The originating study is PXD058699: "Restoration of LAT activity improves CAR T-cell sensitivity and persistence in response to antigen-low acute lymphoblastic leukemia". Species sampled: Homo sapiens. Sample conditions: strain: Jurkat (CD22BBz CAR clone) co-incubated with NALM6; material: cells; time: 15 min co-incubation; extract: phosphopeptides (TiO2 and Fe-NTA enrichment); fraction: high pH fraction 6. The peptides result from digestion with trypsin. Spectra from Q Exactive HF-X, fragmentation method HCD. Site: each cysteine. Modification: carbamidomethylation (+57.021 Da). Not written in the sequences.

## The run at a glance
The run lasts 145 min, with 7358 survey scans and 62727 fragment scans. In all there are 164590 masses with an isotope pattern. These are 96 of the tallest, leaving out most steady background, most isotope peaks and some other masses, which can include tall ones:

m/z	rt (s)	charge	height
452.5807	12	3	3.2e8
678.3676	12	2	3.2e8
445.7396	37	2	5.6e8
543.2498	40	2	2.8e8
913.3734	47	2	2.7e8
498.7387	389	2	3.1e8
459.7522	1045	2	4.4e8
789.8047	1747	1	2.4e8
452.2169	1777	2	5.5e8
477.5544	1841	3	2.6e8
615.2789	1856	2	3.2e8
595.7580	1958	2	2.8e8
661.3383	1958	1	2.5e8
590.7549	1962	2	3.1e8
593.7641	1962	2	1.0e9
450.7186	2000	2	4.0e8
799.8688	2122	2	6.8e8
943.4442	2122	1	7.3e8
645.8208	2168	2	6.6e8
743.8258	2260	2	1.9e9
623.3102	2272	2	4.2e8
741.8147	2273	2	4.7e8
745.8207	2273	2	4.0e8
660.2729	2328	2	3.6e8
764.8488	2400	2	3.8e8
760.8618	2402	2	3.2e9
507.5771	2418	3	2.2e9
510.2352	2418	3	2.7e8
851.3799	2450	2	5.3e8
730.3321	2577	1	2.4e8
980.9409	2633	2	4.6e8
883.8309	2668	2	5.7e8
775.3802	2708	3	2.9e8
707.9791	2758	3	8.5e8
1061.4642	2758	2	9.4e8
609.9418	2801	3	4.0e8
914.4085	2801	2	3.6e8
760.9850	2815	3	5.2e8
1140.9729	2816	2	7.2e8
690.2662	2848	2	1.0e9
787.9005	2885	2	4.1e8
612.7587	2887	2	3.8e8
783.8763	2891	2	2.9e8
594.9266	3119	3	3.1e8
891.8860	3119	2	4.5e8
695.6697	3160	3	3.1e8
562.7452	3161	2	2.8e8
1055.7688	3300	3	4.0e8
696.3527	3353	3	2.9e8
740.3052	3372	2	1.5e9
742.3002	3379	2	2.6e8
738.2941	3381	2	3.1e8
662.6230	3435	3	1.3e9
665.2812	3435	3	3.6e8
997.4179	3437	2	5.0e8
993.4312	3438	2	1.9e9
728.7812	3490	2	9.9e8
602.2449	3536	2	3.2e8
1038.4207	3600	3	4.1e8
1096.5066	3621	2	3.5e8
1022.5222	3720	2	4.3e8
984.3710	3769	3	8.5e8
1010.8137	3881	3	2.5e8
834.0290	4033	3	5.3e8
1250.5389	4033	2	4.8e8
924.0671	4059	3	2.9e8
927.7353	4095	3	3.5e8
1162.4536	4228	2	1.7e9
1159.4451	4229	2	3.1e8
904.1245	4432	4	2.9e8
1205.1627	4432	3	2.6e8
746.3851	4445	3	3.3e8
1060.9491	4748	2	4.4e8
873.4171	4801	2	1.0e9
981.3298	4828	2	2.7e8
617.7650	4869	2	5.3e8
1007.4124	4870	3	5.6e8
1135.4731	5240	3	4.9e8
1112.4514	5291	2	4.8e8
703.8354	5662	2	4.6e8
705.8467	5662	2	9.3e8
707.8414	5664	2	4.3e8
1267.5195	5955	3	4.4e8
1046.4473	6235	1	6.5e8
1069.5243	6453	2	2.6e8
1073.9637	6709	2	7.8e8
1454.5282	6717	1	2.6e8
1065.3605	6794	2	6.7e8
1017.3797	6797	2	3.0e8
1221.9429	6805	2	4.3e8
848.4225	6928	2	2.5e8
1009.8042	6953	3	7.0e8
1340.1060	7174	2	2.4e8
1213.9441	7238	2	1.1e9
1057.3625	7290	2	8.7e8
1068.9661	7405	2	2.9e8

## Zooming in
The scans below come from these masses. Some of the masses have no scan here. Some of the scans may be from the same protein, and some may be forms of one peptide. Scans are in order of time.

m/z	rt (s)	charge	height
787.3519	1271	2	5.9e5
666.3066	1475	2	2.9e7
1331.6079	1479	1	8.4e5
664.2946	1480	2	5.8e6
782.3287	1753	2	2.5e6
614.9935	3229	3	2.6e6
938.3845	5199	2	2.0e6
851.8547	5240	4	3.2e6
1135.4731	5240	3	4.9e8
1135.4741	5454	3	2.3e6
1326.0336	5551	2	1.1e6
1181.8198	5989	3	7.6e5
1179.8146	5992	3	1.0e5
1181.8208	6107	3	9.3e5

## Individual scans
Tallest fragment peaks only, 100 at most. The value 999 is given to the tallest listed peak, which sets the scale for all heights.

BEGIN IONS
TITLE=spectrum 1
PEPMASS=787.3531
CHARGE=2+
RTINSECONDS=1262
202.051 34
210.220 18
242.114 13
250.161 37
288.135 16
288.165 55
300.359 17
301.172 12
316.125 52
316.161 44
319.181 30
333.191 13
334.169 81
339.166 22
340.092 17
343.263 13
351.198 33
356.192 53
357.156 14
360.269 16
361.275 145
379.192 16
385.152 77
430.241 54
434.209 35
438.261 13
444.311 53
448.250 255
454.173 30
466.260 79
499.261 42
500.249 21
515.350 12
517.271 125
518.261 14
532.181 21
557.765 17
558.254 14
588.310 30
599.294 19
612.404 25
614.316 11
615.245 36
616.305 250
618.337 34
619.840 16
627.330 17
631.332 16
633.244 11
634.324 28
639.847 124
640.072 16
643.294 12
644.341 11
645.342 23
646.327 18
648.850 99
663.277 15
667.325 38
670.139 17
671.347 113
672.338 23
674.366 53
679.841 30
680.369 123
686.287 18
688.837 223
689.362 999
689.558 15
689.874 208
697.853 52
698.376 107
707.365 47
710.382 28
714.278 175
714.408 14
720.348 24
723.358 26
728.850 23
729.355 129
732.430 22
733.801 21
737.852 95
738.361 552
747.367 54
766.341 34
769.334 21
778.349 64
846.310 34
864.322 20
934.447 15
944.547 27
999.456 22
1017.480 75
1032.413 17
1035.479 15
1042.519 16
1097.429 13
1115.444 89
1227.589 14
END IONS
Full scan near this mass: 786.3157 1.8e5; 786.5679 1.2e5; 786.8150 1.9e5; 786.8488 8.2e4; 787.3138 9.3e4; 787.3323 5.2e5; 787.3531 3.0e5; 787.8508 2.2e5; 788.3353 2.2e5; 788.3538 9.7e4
Peptide matches:
#1 R[Label:13C(6)]SS[Phospho]DTSGSPAT[Phospho]PLK[Label:2H(4)] [0.75]
#2 R[Label:13C(6)]S[Phospho]SDTSGSPAT[Phospho]PLK[Label:2H(4)] [0.10]
These differ only in where the modification sits.
Marked peaks for the leading candidate:
242.11 → int GSP
250.16 → b2
319.18 → b3-H3PO4
343.26 → y3-H2O
361.28 → y3
434.21 → b4-H3PO4
444.31 → y4-H3PO4
515.35 → y5-H3PO4
532.18 → b4
612.40 → y6-H3PO4
633.24 → b5
710.38 → y6
738.36 → p-H3PO4^2
766.34 → b8-H3PO4
778.35 → p-H2O^2
846.31 → b8-H2O
864.32 → b8
934.45 → b10-H3PO4
944.55 → y10-H3PO4
1032.41 → b10
1042.52 → y10
1115.44 → b11-H3PO4

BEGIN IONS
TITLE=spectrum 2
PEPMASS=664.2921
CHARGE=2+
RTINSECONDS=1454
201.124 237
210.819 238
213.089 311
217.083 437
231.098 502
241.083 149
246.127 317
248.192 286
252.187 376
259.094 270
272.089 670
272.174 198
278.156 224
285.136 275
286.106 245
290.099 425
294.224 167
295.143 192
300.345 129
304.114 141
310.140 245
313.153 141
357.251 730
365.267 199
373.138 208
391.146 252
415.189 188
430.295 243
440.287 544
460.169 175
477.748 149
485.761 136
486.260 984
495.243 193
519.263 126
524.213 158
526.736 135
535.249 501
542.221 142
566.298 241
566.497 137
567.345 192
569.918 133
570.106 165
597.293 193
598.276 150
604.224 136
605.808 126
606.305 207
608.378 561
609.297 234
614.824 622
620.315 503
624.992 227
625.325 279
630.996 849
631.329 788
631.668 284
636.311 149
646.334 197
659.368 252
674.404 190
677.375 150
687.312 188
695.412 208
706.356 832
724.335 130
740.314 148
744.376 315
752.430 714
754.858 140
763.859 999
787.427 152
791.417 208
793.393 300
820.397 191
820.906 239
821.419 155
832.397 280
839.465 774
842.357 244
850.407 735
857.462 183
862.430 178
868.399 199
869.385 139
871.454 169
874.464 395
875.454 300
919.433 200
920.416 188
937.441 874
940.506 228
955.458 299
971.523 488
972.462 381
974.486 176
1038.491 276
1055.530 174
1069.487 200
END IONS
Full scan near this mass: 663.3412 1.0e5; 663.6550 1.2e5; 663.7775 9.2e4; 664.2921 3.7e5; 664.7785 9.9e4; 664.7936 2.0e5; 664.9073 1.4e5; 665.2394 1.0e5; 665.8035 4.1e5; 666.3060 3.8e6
Peptide matches:
#1 SSDTSGSPAT[Phospho]PLK [0.99]
Marked peaks:
272.09 → b3-H2O
286.11 → int SDT-H2O
290.10 → b3
304.11 → int SDT
313.15 → int GSPA
357.25 → y3
373.14 → b4-H2O
391.15 → b4
440.29 → y4-H3PO4
460.17 → b5-H2O
604.22 → b7-H2O
608.38 → y6-H3PO4
609.30 → y5
695.41 → y7-H3PO4
706.36 → y6
752.43 → y8-H3PO4
793.39 → y7
832.40 → y8-H2O
839.47 → y9-H3PO4
850.41 → y8
919.43 → y9-H2O
920.42 → y9-NH3
937.44 → y9
940.51 → y10-H3PO4
1038.49 → y10
1055.53 → y11-H3PO4

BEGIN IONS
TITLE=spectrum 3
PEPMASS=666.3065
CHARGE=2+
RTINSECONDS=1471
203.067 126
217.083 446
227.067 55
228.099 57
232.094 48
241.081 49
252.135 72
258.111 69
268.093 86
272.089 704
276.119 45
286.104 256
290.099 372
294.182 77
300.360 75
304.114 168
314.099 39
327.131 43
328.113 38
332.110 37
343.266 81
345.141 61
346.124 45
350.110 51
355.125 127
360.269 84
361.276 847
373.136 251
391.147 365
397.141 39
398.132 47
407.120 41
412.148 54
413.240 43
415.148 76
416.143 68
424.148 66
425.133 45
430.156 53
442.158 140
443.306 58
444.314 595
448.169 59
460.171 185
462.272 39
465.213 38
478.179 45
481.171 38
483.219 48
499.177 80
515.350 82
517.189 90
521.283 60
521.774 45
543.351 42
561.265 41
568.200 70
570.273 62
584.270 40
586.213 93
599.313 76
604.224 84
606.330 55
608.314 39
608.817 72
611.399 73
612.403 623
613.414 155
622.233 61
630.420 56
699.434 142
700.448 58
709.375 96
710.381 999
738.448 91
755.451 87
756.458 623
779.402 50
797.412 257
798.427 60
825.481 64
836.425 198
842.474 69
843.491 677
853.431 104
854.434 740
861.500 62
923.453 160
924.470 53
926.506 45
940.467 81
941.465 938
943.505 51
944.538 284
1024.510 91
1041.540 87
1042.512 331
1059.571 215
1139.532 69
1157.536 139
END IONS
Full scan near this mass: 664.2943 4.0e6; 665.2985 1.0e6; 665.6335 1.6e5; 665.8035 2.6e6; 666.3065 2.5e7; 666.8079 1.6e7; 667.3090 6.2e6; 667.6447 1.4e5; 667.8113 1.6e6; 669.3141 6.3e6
Against scan 2, this peptide measures about 4.03 Da heavier. The peaks in common include that scan's b3 and b4. Shifted by that mass: scan 2's y3 to 361.28, y6 to 710.38, y7 to 797.41, y8 to 854.43, y9 to 941.47.
Peptide matches:
#1 SSDTSGSPAT[Phospho]PLK[Label:2H(4)] [0.99]
Marked peaks:
203.07 → int SD
217.08 → int DT
232.09 → int SGS
272.09 → b3-H2O
286.10 → int SDT-H2O
290.10 → b3
304.11 → int SDT
343.27 → y3-H2O
350.11 → int PAT[Phospho]
361.28 → y3
373.14 → b4-H2O
391.15 → b4
444.31 → y4-H3PO4
460.17 → b5-H2O
478.18 → b5
515.35 → y5-H3PO4
517.19 → b6-H2O
570.27 → y11-H2O^2
604.22 → b7-H2O
612.40 → y6-H3PO4
622.23 → b7
699.43 → y7-H3PO4
710.38 → y6
756.46 → y8-H3PO4
779.40 → y7-H2O
797.41 → y7
836.43 → y8-H2O
843.49 → y9-H3PO4
854.43 → y8
923.45 → y9-H2O
941.47 → y9
944.54 → y10-H3PO4
1024.51 → y10-H2O
1042.51 → y10
1059.57 → y11-H3PO4
1139.53 → y11-H2O
1157.54 → y11

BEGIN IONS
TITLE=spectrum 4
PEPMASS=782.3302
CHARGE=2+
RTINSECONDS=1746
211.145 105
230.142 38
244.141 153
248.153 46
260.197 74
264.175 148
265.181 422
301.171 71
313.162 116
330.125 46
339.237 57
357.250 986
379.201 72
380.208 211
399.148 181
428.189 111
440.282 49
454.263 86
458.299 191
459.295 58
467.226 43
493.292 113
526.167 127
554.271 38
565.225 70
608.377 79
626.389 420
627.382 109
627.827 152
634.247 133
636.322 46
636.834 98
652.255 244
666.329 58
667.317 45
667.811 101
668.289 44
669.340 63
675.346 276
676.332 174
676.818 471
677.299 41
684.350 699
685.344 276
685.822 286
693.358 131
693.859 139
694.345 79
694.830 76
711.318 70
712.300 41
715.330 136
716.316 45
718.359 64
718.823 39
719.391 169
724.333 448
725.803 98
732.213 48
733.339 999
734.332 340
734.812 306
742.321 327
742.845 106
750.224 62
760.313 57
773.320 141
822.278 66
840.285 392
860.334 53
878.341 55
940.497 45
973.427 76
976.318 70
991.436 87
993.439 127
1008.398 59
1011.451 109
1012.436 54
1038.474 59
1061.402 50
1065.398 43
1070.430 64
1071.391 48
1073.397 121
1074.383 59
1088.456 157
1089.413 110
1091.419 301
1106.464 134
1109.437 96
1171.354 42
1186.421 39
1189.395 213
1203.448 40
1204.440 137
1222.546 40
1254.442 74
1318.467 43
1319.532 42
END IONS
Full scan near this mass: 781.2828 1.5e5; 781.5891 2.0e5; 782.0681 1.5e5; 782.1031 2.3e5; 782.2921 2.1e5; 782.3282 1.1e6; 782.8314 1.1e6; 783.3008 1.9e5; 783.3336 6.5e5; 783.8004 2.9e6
Peptide matches:
#1 RSS[Phospho]DTSGS[Phospho]PATPLK [0.80]
#2 RS[Phospho]SDTSGS[Phospho]PATPLK [0.10]
These differ only in where the modification sits.
Marked peaks for the leading candidate:
244.14 → b2
260.20 → y2
313.16 → b3-H3PO4
357.25 → y3
428.19 → b4-H3PO4
458.30 → y4
526.17 → b4
608.38 → y6-H2O
626.39 → y6
652.26 → y12-NH3^2
733.34 → p-H3PO4^2
773.32 → p-H2O^2
840.29 → b8-H3PO4
1109.44 → b11-H3PO4
1189.40 → b11-H2O
1222.55 → y12-H3PO4

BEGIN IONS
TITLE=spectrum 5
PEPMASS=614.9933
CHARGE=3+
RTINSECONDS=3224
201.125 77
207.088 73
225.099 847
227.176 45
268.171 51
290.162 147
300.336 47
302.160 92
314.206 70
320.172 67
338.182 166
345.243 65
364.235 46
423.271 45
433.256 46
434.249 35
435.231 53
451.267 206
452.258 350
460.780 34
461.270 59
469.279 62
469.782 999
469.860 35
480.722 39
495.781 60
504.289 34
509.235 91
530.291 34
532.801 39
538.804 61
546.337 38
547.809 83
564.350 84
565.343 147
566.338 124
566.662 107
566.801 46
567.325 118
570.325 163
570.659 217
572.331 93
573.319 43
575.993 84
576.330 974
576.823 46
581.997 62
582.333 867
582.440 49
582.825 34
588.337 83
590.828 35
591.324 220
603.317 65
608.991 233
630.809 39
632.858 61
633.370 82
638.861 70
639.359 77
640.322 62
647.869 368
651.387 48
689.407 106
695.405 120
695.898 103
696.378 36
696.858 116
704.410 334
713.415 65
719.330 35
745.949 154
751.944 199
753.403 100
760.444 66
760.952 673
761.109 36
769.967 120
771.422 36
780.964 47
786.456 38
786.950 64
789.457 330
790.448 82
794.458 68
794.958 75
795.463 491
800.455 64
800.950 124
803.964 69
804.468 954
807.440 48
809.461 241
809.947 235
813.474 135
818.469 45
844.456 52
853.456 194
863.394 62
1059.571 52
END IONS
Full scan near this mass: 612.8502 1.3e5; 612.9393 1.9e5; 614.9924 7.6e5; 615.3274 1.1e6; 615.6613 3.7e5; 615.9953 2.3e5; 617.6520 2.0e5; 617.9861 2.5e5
Peptide matches:
#1 HSLLLSSS[Phospho]PNR[Label:13C(6)]IPSSR[Label:13C(6)] [0.80]
#2 HSLLLSS[Phospho]SPNR[Label:13C(6)]IPSSR[Label:13C(6)] [0.20]
These differ only in where the modification sits.
Marked peaks for the leading candidate:
201.13 → int SL
207.09 → b2-H2O
225.10 → b2
227.18 → int LL
268.17 → y2
314.21 → int SLL
320.17 → b3-H2O
338.18 → b3
364.24 → y6^2
423.27 → a4
433.26 → b4-H2O
434.25 → y4-H2O
435.23 → y4-NH3
451.27 → b4
452.26 → y4
460.78 → y8-H2O^2
461.27 → y8-NH3^2
469.78 → y8^2
504.29 → y9-H3PO4^2
546.34 → b5-H2O
547.81 → y10-H3PO4^2
564.35 → b5
565.34 → y5
582.33 → p-H3PO4^3
590.83 → b11-H3PO4^2
591.32 → y11-H3PO4^2
608.99 → p-H2O^3
630.81 → b11-H2O^2
633.37 → b6-H2O
640.32 → y11^2
647.87 → y12-H3PO4^2
651.39 → b6
695.90 → b13-H3PO4^2
696.86 → y12^2
704.41 → y13-H3PO4^2
753.40 → y13^2
760.95 → y14-H3PO4^2
800.95 → y14-H2O^2
804.47 → y15-H3PO4^2
807.44 → b8-H3PO4
809.95 → y14^2
844.46 → y15-H2O^2
853.46 → y15^2

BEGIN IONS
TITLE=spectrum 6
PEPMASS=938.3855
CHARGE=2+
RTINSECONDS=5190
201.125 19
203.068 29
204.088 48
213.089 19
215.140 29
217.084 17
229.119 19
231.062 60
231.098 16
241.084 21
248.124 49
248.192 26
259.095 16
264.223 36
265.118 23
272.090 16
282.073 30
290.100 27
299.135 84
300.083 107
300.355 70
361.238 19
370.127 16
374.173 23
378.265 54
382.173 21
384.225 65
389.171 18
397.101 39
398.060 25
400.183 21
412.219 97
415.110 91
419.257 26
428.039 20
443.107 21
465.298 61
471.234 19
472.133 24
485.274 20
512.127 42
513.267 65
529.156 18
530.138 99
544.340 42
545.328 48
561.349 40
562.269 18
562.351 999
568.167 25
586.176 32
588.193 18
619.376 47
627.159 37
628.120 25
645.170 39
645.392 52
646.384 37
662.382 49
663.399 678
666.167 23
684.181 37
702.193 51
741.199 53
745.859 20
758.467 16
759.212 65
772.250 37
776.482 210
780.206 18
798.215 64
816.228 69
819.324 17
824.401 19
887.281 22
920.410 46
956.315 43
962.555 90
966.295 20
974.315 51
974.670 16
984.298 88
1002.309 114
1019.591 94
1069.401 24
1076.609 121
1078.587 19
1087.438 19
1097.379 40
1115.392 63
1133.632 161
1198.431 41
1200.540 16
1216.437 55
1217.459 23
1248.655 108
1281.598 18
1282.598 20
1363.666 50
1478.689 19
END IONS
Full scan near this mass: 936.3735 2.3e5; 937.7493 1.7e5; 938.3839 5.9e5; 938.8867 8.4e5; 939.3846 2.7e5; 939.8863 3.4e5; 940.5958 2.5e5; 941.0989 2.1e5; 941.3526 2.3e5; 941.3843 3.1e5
Peptide matches:
#1 DDS[Phospho]DDDGGGWITPSNIK[Label:2H(4)] [0.99]
Marked peaks:
203.07 → a2
215.14 → int IT
231.06 → b2
264.22 → y2
299.14 → int PSN
300.08 → b3-H3PO4
361.24 → y3-NH3
378.27 → y3
398.06 → b3
400.18 → int TPSN
412.22 → int PSNI
415.11 → b4-H3PO4
465.30 → y4
530.14 → b5-H3PO4
544.34 → y5-H2O
545.33 → y5-NH3
562.35 → y5
628.12 → b5
645.17 → b6-H3PO4
645.39 → y6-H2O
663.40 → y6
702.19 → b7-H3PO4
758.47 → y7-H2O
759.21 → b8-H3PO4
776.48 → y7
816.23 → b9-H3PO4
962.56 → y8
1002.31 → b10-H3PO4
1019.59 → y9
1076.61 → y10
1115.39 → b11-H3PO4
1133.63 → y11
1216.44 → b12-H3PO4
1248.66 → y12

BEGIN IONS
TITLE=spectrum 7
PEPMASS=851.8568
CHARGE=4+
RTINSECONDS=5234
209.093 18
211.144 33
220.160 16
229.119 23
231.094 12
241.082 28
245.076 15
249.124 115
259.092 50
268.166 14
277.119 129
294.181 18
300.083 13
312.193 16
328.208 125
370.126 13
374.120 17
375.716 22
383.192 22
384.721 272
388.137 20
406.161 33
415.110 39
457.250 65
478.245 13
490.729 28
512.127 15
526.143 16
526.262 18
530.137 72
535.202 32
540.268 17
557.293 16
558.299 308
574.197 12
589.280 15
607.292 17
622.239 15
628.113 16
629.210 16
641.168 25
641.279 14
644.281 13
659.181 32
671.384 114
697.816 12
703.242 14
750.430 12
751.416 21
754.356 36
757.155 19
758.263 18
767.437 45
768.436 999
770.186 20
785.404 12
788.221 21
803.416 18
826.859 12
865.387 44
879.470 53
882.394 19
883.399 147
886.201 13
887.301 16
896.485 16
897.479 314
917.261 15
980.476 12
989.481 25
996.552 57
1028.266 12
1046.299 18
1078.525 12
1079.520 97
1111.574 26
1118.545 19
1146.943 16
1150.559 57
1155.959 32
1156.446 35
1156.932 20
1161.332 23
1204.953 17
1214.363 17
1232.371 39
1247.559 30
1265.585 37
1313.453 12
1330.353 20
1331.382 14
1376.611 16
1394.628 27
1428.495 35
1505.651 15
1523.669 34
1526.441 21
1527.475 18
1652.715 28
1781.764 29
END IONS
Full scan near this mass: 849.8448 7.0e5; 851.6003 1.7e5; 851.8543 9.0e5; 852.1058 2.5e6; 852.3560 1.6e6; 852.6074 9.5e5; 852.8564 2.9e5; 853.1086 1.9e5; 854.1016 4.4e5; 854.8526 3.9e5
Peptide matches:
#1 FEEESK[Label:2H(4)]EPVADEEEEDS[Phospho]DDDVEPITEFR[Label:13C(6)] [0.99]
Marked peaks:
211.14 → int PI
220.16 → int SK[Label:2H(4)]
229.12 → int VE
241.08 → int EE-H2O
245.08 → int DE
249.12 → a2
259.09 → int EE
268.17 → int PVA
277.12 → b2
294.18 → int PIT-H2O
312.19 → int PIT
328.21 → y2
370.13 → int EEE-H2O
374.12 → int DEE
375.72 → y6-H2O^2
383.19 → int PVAD
384.72 → y6^2
388.14 → int EEE
406.16 → b3
457.25 → y3
478.25 → int EESK[Label:2H(4)]
490.73 → b8^2
535.20 → b4
540.27 → b9^2
558.30 → y4
622.24 → b5
641.28 → int PVADEE
671.38 → y5
697.82 → b12^2
750.43 → y6-H2O
751.42 → y6-NH3
754.36 → b6
768.44 → y6
826.86 → b14^2
865.39 → b7-H2O
879.47 → y7-H2O
883.40 → b7
897.48 → y7
996.55 → y8
1079.52 → b9
1111.57 → y9
1150.56 → b10
1265.59 → b11
1376.61 → b12-H2O
1394.63 → b12
1505.65 → b13-H2O
1523.67 → b13
1652.72 → b14
1781.76 → b15

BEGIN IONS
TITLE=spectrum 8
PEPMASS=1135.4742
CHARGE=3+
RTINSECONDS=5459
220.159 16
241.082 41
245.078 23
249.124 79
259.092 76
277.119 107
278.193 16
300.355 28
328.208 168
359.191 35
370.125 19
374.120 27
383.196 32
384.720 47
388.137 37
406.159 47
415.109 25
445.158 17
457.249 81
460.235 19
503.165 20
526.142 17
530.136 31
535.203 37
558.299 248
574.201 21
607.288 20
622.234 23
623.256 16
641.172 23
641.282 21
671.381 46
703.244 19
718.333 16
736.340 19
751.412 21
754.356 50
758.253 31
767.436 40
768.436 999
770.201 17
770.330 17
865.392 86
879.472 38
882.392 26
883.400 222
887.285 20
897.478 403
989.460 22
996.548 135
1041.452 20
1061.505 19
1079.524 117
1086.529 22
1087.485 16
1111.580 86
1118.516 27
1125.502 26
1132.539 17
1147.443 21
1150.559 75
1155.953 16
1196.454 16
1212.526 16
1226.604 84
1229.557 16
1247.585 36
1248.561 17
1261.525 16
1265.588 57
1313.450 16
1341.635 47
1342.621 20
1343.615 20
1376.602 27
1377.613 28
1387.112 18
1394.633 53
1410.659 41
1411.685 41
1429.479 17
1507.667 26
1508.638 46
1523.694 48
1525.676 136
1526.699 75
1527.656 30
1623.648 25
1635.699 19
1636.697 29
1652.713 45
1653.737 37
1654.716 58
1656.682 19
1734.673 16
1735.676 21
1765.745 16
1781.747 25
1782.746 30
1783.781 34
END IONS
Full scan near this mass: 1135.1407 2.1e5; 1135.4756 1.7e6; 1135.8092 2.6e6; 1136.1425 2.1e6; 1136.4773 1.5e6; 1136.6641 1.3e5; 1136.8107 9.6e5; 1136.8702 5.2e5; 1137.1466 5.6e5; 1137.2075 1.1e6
The same neutral mass as scan 7, at another charge, but 4 min later. Recurring here: that scan's y3, y4, y5, y6, y6^2, y7, y8 and y9.
Peptide matches:
#1 FEEESK[Label:2H(4)]EPVADEEEEDS[Phospho]DDDVEPITEFR[Label:13C(6)] [0.99]
Marked peaks:
220.16 → int SK[Label:2H(4)]
241.08 → int EE-H2O
245.08 → int DE
249.12 → a2
259.09 → int EE
277.12 → b2
328.21 → y2
370.13 → int EEE-H2O
374.12 → int DEE
383.20 → int PVAD
384.72 → y6^2
388.14 → int EEE
406.16 → b3
445.16 → int ADEE
457.25 → y3
503.17 → int DEEE
535.20 → b4
558.30 → y4
622.23 → b5
641.28 → int PVADEE
671.38 → y5
736.34 → b6-H2O
751.41 → y6-NH3
754.36 → b6
768.44 → y6
865.39 → b7-H2O
879.47 → y7-H2O
882.39 → b15-H2O^2
883.40 → b7
897.48 → y7
996.55 → y8
1061.51 → b9-H2O
1079.52 → b9
1111.58 → y9
1132.54 → b10-H2O
1150.56 → b10
1155.95 → b20-H3PO4^2
1212.53 → y21-H3PO4^2
1226.60 → y10
1247.59 → b11-H2O
1248.56 → b11-NH3
1261.53 → y21^2
1265.59 → b11
1341.64 → y11
1376.60 → b12-H2O
1377.61 → b12-NH3
1394.63 → b12
1410.66 → y12-H3PO4
1508.64 → y12
1523.69 → b13
1525.68 → y13-H3PO4
1623.65 → y13
1635.70 → b14-NH3
1636.70 → b14-NH3 13C
1652.71 → b14
1654.72 → y14-H3PO4
1734.67 → y14-H2O
1735.68 → y14-NH3
1781.75 → b15
1782.75 → b15 13C
1783.78 → y15-H3PO4

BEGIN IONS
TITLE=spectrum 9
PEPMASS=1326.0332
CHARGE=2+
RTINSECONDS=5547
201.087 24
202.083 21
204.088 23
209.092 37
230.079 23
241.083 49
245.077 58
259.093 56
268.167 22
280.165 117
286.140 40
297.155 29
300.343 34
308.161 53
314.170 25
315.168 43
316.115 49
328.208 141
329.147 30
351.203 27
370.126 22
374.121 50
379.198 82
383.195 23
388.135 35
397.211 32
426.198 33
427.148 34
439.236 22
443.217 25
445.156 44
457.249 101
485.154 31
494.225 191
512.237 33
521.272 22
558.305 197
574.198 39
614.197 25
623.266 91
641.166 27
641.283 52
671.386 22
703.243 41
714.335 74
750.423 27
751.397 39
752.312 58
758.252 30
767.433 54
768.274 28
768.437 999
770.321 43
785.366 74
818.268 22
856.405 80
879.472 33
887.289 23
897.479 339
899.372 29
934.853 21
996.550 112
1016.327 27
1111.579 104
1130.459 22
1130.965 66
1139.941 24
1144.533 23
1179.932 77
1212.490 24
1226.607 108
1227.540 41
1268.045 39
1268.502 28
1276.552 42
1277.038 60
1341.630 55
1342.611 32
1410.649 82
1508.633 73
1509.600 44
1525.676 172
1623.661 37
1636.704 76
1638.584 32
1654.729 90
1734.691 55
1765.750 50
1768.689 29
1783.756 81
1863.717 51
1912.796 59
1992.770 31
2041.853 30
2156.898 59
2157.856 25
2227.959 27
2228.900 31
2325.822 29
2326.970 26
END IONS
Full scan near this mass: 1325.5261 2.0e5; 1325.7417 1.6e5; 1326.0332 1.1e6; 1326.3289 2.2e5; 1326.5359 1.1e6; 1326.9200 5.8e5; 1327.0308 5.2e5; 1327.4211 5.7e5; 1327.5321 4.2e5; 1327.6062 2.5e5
Compared with scan 7, this peptide measures about 753.35 Da lighter. Shared peaks include scan 7's y2, y3, y4, y5, y6, y7, y8 and y9. Shifted by that mass: scan 7's b10 to 397.21 (b4 here), b11 to 512.24 (b5 here), b12 to 641.28 (b6 here), b13 to 770.32 (b7 here), b14 to 899.37 (b8 here).
Peptide matches:
#1 EPVADEEEEDS[Phospho]DDDVEPITEFR[Label:13C(6)] [0.99]
Marked peaks:
209.09 → b2-H2O
241.08 → int EE-H2O
245.08 → int DE
259.09 → int EE
268.17 → int PVA
286.14 → int VAD
308.16 → b3-H2O
316.12 → int ADE
328.21 → y2
370.13 → int EEE-H2O
374.12 → int DEE
379.20 → b4-H2O
383.20 → int PVAD
388.14 → int EEE
397.21 → b4
439.24 → y3-H2O
445.16 → int ADEE
457.25 → y3
494.23 → b5-H2O
512.24 → b5
558.31 → y4
623.27 → b6-H2O
641.28 → b6
671.39 → y5
750.42 → y6-H2O
752.31 → b7-H2O
768.44 → y6
770.32 → b7
879.47 → y7-H2O
897.48 → y7
899.37 → b8
996.55 → y8
1111.58 → y9
1226.61 → y10
1277.04 → p-H3PO4^2
1341.63 → y11
1410.65 → y12-H3PO4
1508.63 → y12
1525.68 → y13-H3PO4
1623.66 → y13
1654.73 → y14-H3PO4
1734.69 → y14-H2O
1783.76 → y15-H3PO4
1863.72 → y15-H2O
1912.80 → y16-H3PO4
1992.77 → y16-H2O
2041.85 → y17-H3PO4
2156.90 → y18-H3PO4
2326.97 → y20-H3PO4

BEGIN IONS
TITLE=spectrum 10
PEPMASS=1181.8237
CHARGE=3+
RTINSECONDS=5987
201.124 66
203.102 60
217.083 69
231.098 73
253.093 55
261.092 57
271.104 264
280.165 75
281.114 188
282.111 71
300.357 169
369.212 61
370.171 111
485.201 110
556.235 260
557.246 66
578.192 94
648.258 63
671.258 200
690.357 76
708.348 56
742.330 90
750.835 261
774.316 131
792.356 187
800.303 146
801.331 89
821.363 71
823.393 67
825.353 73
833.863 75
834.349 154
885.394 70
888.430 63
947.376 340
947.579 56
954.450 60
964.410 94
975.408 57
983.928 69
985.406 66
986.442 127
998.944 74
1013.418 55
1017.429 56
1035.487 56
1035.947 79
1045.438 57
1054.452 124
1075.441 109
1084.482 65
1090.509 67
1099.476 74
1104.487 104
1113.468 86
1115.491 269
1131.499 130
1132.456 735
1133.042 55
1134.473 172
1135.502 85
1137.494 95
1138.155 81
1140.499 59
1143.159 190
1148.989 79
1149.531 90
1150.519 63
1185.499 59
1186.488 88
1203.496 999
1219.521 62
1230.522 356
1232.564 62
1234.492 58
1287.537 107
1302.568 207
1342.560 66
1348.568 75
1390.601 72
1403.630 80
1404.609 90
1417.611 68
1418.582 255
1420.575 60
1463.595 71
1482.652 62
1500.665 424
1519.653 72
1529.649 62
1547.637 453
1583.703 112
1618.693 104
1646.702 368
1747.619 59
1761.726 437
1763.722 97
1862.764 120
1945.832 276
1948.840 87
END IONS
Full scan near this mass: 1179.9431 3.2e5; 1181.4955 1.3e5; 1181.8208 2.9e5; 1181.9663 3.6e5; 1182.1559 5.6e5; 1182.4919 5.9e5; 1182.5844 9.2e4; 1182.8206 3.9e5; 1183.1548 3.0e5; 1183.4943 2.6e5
Peptide matches:
#1 TEDSIR[Label:13C(6)]DYEDGMEVDTT[Phospho]PTVAGQFEDADVDH [0.98]
Marked peaks:
201.12 → int SI
203.10 → a2
217.08 → int DT
231.10 → b2
253.09 → y2-H2O
261.09 → int ME
271.10 → y2
369.21 → int PTVA
370.17 → y3
485.20 → y4
556.24 → y5
671.26 → y6
690.36 → b6-H2O
708.35 → b6
742.33 → y14-NH3^2
750.84 → y14^2
774.32 → b13^2
792.36 → y15-H3PO4^2
800.30 → y7
823.39 → b7
947.38 → y8
986.44 → b8
1075.44 → y9
1115.49 → b9
1132.46 → y10
1185.50 → y11-H2O
1186.49 → y11-NH3
1203.50 → y11
1230.52 → b10
1287.54 → b11
1302.57 → y12
1403.63 → y13
1418.58 → b12
1482.65 → y14-H2O
1500.67 → y14
1547.64 → b13
1583.70 → y15-H3PO4
1618.69 → a14
1646.70 → b14
1761.73 → b15
1862.76 → b16
1945.83 → b17-H3PO4

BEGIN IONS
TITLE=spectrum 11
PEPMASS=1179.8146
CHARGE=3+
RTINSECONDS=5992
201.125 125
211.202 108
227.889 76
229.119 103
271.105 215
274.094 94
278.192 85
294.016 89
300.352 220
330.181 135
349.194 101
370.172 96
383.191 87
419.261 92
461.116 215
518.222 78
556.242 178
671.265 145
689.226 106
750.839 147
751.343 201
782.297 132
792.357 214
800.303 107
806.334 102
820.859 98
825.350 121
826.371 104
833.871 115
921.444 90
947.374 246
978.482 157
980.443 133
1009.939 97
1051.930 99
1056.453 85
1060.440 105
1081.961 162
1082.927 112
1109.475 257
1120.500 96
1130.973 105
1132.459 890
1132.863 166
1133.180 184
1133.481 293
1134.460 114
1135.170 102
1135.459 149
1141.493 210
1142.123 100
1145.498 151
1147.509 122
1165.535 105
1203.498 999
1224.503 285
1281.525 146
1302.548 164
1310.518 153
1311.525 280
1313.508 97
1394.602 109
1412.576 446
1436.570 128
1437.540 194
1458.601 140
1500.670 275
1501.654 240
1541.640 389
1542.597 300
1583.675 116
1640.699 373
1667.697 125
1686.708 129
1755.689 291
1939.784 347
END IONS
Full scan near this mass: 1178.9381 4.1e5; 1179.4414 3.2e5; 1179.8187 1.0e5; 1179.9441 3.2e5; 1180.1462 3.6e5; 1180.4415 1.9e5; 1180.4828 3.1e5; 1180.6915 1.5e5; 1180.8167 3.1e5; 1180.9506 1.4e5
Relative to scan 10, the neutral mass is about 6.03 Da lighter. The peaks in common include scan 10's y6, y7, y8, y10, y11, y12, y14 and y14^2. Moved by the same mass: scan 10's b9 to 1109.48, b10 to 1224.50, b11 to 1281.53, b12 to 1412.58, b14 to 1640.70.
Peptide matches:
#1 TEDSIRDYEDGMEVDTT[Phospho]PTVAGQFEDADVDH [0.90]
#2 TEDSIRDYEDGMEVDT[Phospho]TPTVAGQFEDADVDH [0.10]
These differ only in where the modification sits.
Marked peaks for the leading candidate:
201.13 → int SI
229.12 → int EV
271.11 → y2
370.17 → y3
556.24 → y5
671.27 → y6
750.84 → y14^2
751.34 → y14^2 13C
782.30 → y7-H2O
792.36 → y15-H3PO4^2
800.30 → y7
947.37 → y8
980.44 → b8
1109.48 → b9
1132.46 → y10
1203.50 → y11
1224.50 → b10
1281.53 → b11
1302.55 → y12
1412.58 → b12
1500.67 → y14
1583.68 → y15-H3PO4
1640.70 → b14
1755.69 → b15
1939.78 → b17-H3PO4

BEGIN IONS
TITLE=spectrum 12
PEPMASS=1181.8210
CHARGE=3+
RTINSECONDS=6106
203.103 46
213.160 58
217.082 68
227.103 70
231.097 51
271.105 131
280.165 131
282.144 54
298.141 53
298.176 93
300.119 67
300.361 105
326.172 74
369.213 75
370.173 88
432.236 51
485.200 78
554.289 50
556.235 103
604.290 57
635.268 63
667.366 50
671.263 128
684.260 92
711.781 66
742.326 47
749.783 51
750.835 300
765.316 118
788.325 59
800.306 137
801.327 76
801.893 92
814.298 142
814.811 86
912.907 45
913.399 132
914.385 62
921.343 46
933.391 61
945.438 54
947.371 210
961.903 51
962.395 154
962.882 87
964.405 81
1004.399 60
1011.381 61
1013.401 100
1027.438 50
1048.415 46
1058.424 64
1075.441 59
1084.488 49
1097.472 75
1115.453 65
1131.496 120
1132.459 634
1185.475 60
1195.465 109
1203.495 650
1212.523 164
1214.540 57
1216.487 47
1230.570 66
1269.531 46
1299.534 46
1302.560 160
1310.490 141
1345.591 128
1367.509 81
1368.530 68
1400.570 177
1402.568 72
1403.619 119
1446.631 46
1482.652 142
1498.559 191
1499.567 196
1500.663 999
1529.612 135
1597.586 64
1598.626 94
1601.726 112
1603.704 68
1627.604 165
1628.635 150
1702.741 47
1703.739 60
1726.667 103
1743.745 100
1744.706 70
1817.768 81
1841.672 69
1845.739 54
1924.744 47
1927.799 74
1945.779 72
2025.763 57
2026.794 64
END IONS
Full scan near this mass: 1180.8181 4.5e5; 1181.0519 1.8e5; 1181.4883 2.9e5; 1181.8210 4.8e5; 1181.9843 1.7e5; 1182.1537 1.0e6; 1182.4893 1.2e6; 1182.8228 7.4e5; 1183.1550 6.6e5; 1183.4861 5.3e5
Same precursor as scan 10, but 2 min later. A modification may sit on another residue here, which would move the fragments between the two sites. Shared peaks include that scan's y8, y9, y10, y11, y12, y13, y14 and y14^2.
Peptide matches:
#1 TEDS[Phospho]IR[Label:13C(6)]DYEDGMEVDTTPTVAGQFEDADVDH [0.98]
Marked peaks:
203.10 → a2
217.08 → int DT
231.10 → b2
271.11 → y2
280.17 → int PTV-H2O
298.18 → int PTV
369.21 → int PTVA
370.17 → y3
485.20 → y4
556.24 → y5
635.27 → b11-H3PO4^2
671.26 → y6
684.26 → b11^2
742.33 → y14-NH3^2
749.78 → b12^2
750.84 → y14^2
765.32 → b13-H3PO4^2
788.33 → b6
800.31 → y7
814.30 → b13^2
921.34 → b15^2
947.37 → y8
962.88 → b16-H2O^2
1013.40 → b17-H2O^2
1048.42 → b8-H2O
1058.42 → y9-NH3
1075.44 → y9
1097.47 → b9-H3PO4
1132.46 → y10
1185.48 → y11-H2O
1195.47 → b9
1203.50 → y11
1212.52 → b10-H3PO4
1269.53 → b11-H3PO4
1302.56 → y12
1310.49 → b10
1367.51 → b11
1400.57 → b12-H3PO4
1403.62 → y13
1482.65 → y14-H2O
1498.56 → b12
1499.57 → b12 13C
1500.66 → y14
1529.61 → b13-H3PO4
1601.73 → y15
1627.60 → b13
1628.64 → b29-NH3^2
1702.74 → y16
1703.74 → y16 13C
1726.67 → b14
1743.75 → b15-H3PO4
1817.77 → y17
1841.67 → b15
1924.74 → b16-H2O
1945.78 → b17-H3PO4
2025.76 → b17-H2O
2026.79 → b17-NH3

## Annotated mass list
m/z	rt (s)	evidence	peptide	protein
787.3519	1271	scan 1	R[Label:13C(6)]SS[Phospho]DTSGSPAT[Phospho]PLK[Label:2H(4)] (site uncertain)	APBB1IP
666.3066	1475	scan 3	SSDTSGSPAT[Phospho]PLK[Label:2H(4)]	APBB1IP
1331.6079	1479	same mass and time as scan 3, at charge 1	SSDTSGSPAT[Phospho]PLK[Label:2H(4)]	APBB1IP
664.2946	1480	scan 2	SSDTSGSPAT[Phospho]PLK	APBB1IP
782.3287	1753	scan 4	RSS[Phospho]DTSGS[Phospho]PATPLK (site uncertain)	APBB1IP
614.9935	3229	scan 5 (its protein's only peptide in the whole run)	HSLLLSSS[Phospho]PNR[Label:13C(6)]IPSSR[Label:13C(6)] (site uncertain)	PABIR2 (or a close relative) (rests on one peptide)
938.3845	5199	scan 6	DDS[Phospho]DDDGGGWITPSNIK[Label:2H(4)]	NOB1
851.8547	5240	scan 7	FEEESK[Label:2H(4)]EPVADEEEEDS[Phospho]DDDVEPITEFR[Label:13C(6)]	CLNS1A
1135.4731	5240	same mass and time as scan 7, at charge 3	FEEESK[Label:2H(4)]EPVADEEEEDS[Phospho]DDDVEPITEFR[Label:13C(6)]	CLNS1A
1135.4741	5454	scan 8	FEEESK[Label:2H(4)]EPVADEEEEDS[Phospho]DDDVEPITEFR[Label:13C(6)]	CLNS1A
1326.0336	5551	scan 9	EPVADEEEEDS[Phospho]DDDVEPITEFR[Label:13C(6)]	CLNS1A
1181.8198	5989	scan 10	TEDSIR[Label:13C(6)]DYEDGMEVDTT[Phospho]PTVAGQFEDADVDH	CLNS1A
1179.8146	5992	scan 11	TEDSIRDYEDGMEVDTT[Phospho]PTVAGQFEDADVDH (site uncertain)	CLNS1A
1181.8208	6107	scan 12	TEDS[Phospho]IR[Label:13C(6)]DYEDGMEVDTTPTVAGQFEDADVDH	CLNS1A

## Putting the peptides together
- Scans 1, 2, 3 and 4: 2 peptides of Amyloid beta A4 precursor protein-binding family B member 1-interacting protein (APBB1IP, Q7Z5R6). These scans cover residues 524-537 of its 666 residues.
- Scans 7, 8, 9, 10, 11 and 12: 3 peptides of Methylosome subunit pICln (CLNS1A, P54105). These scans cover residues 86-113 and 207-237 of its 237 residues.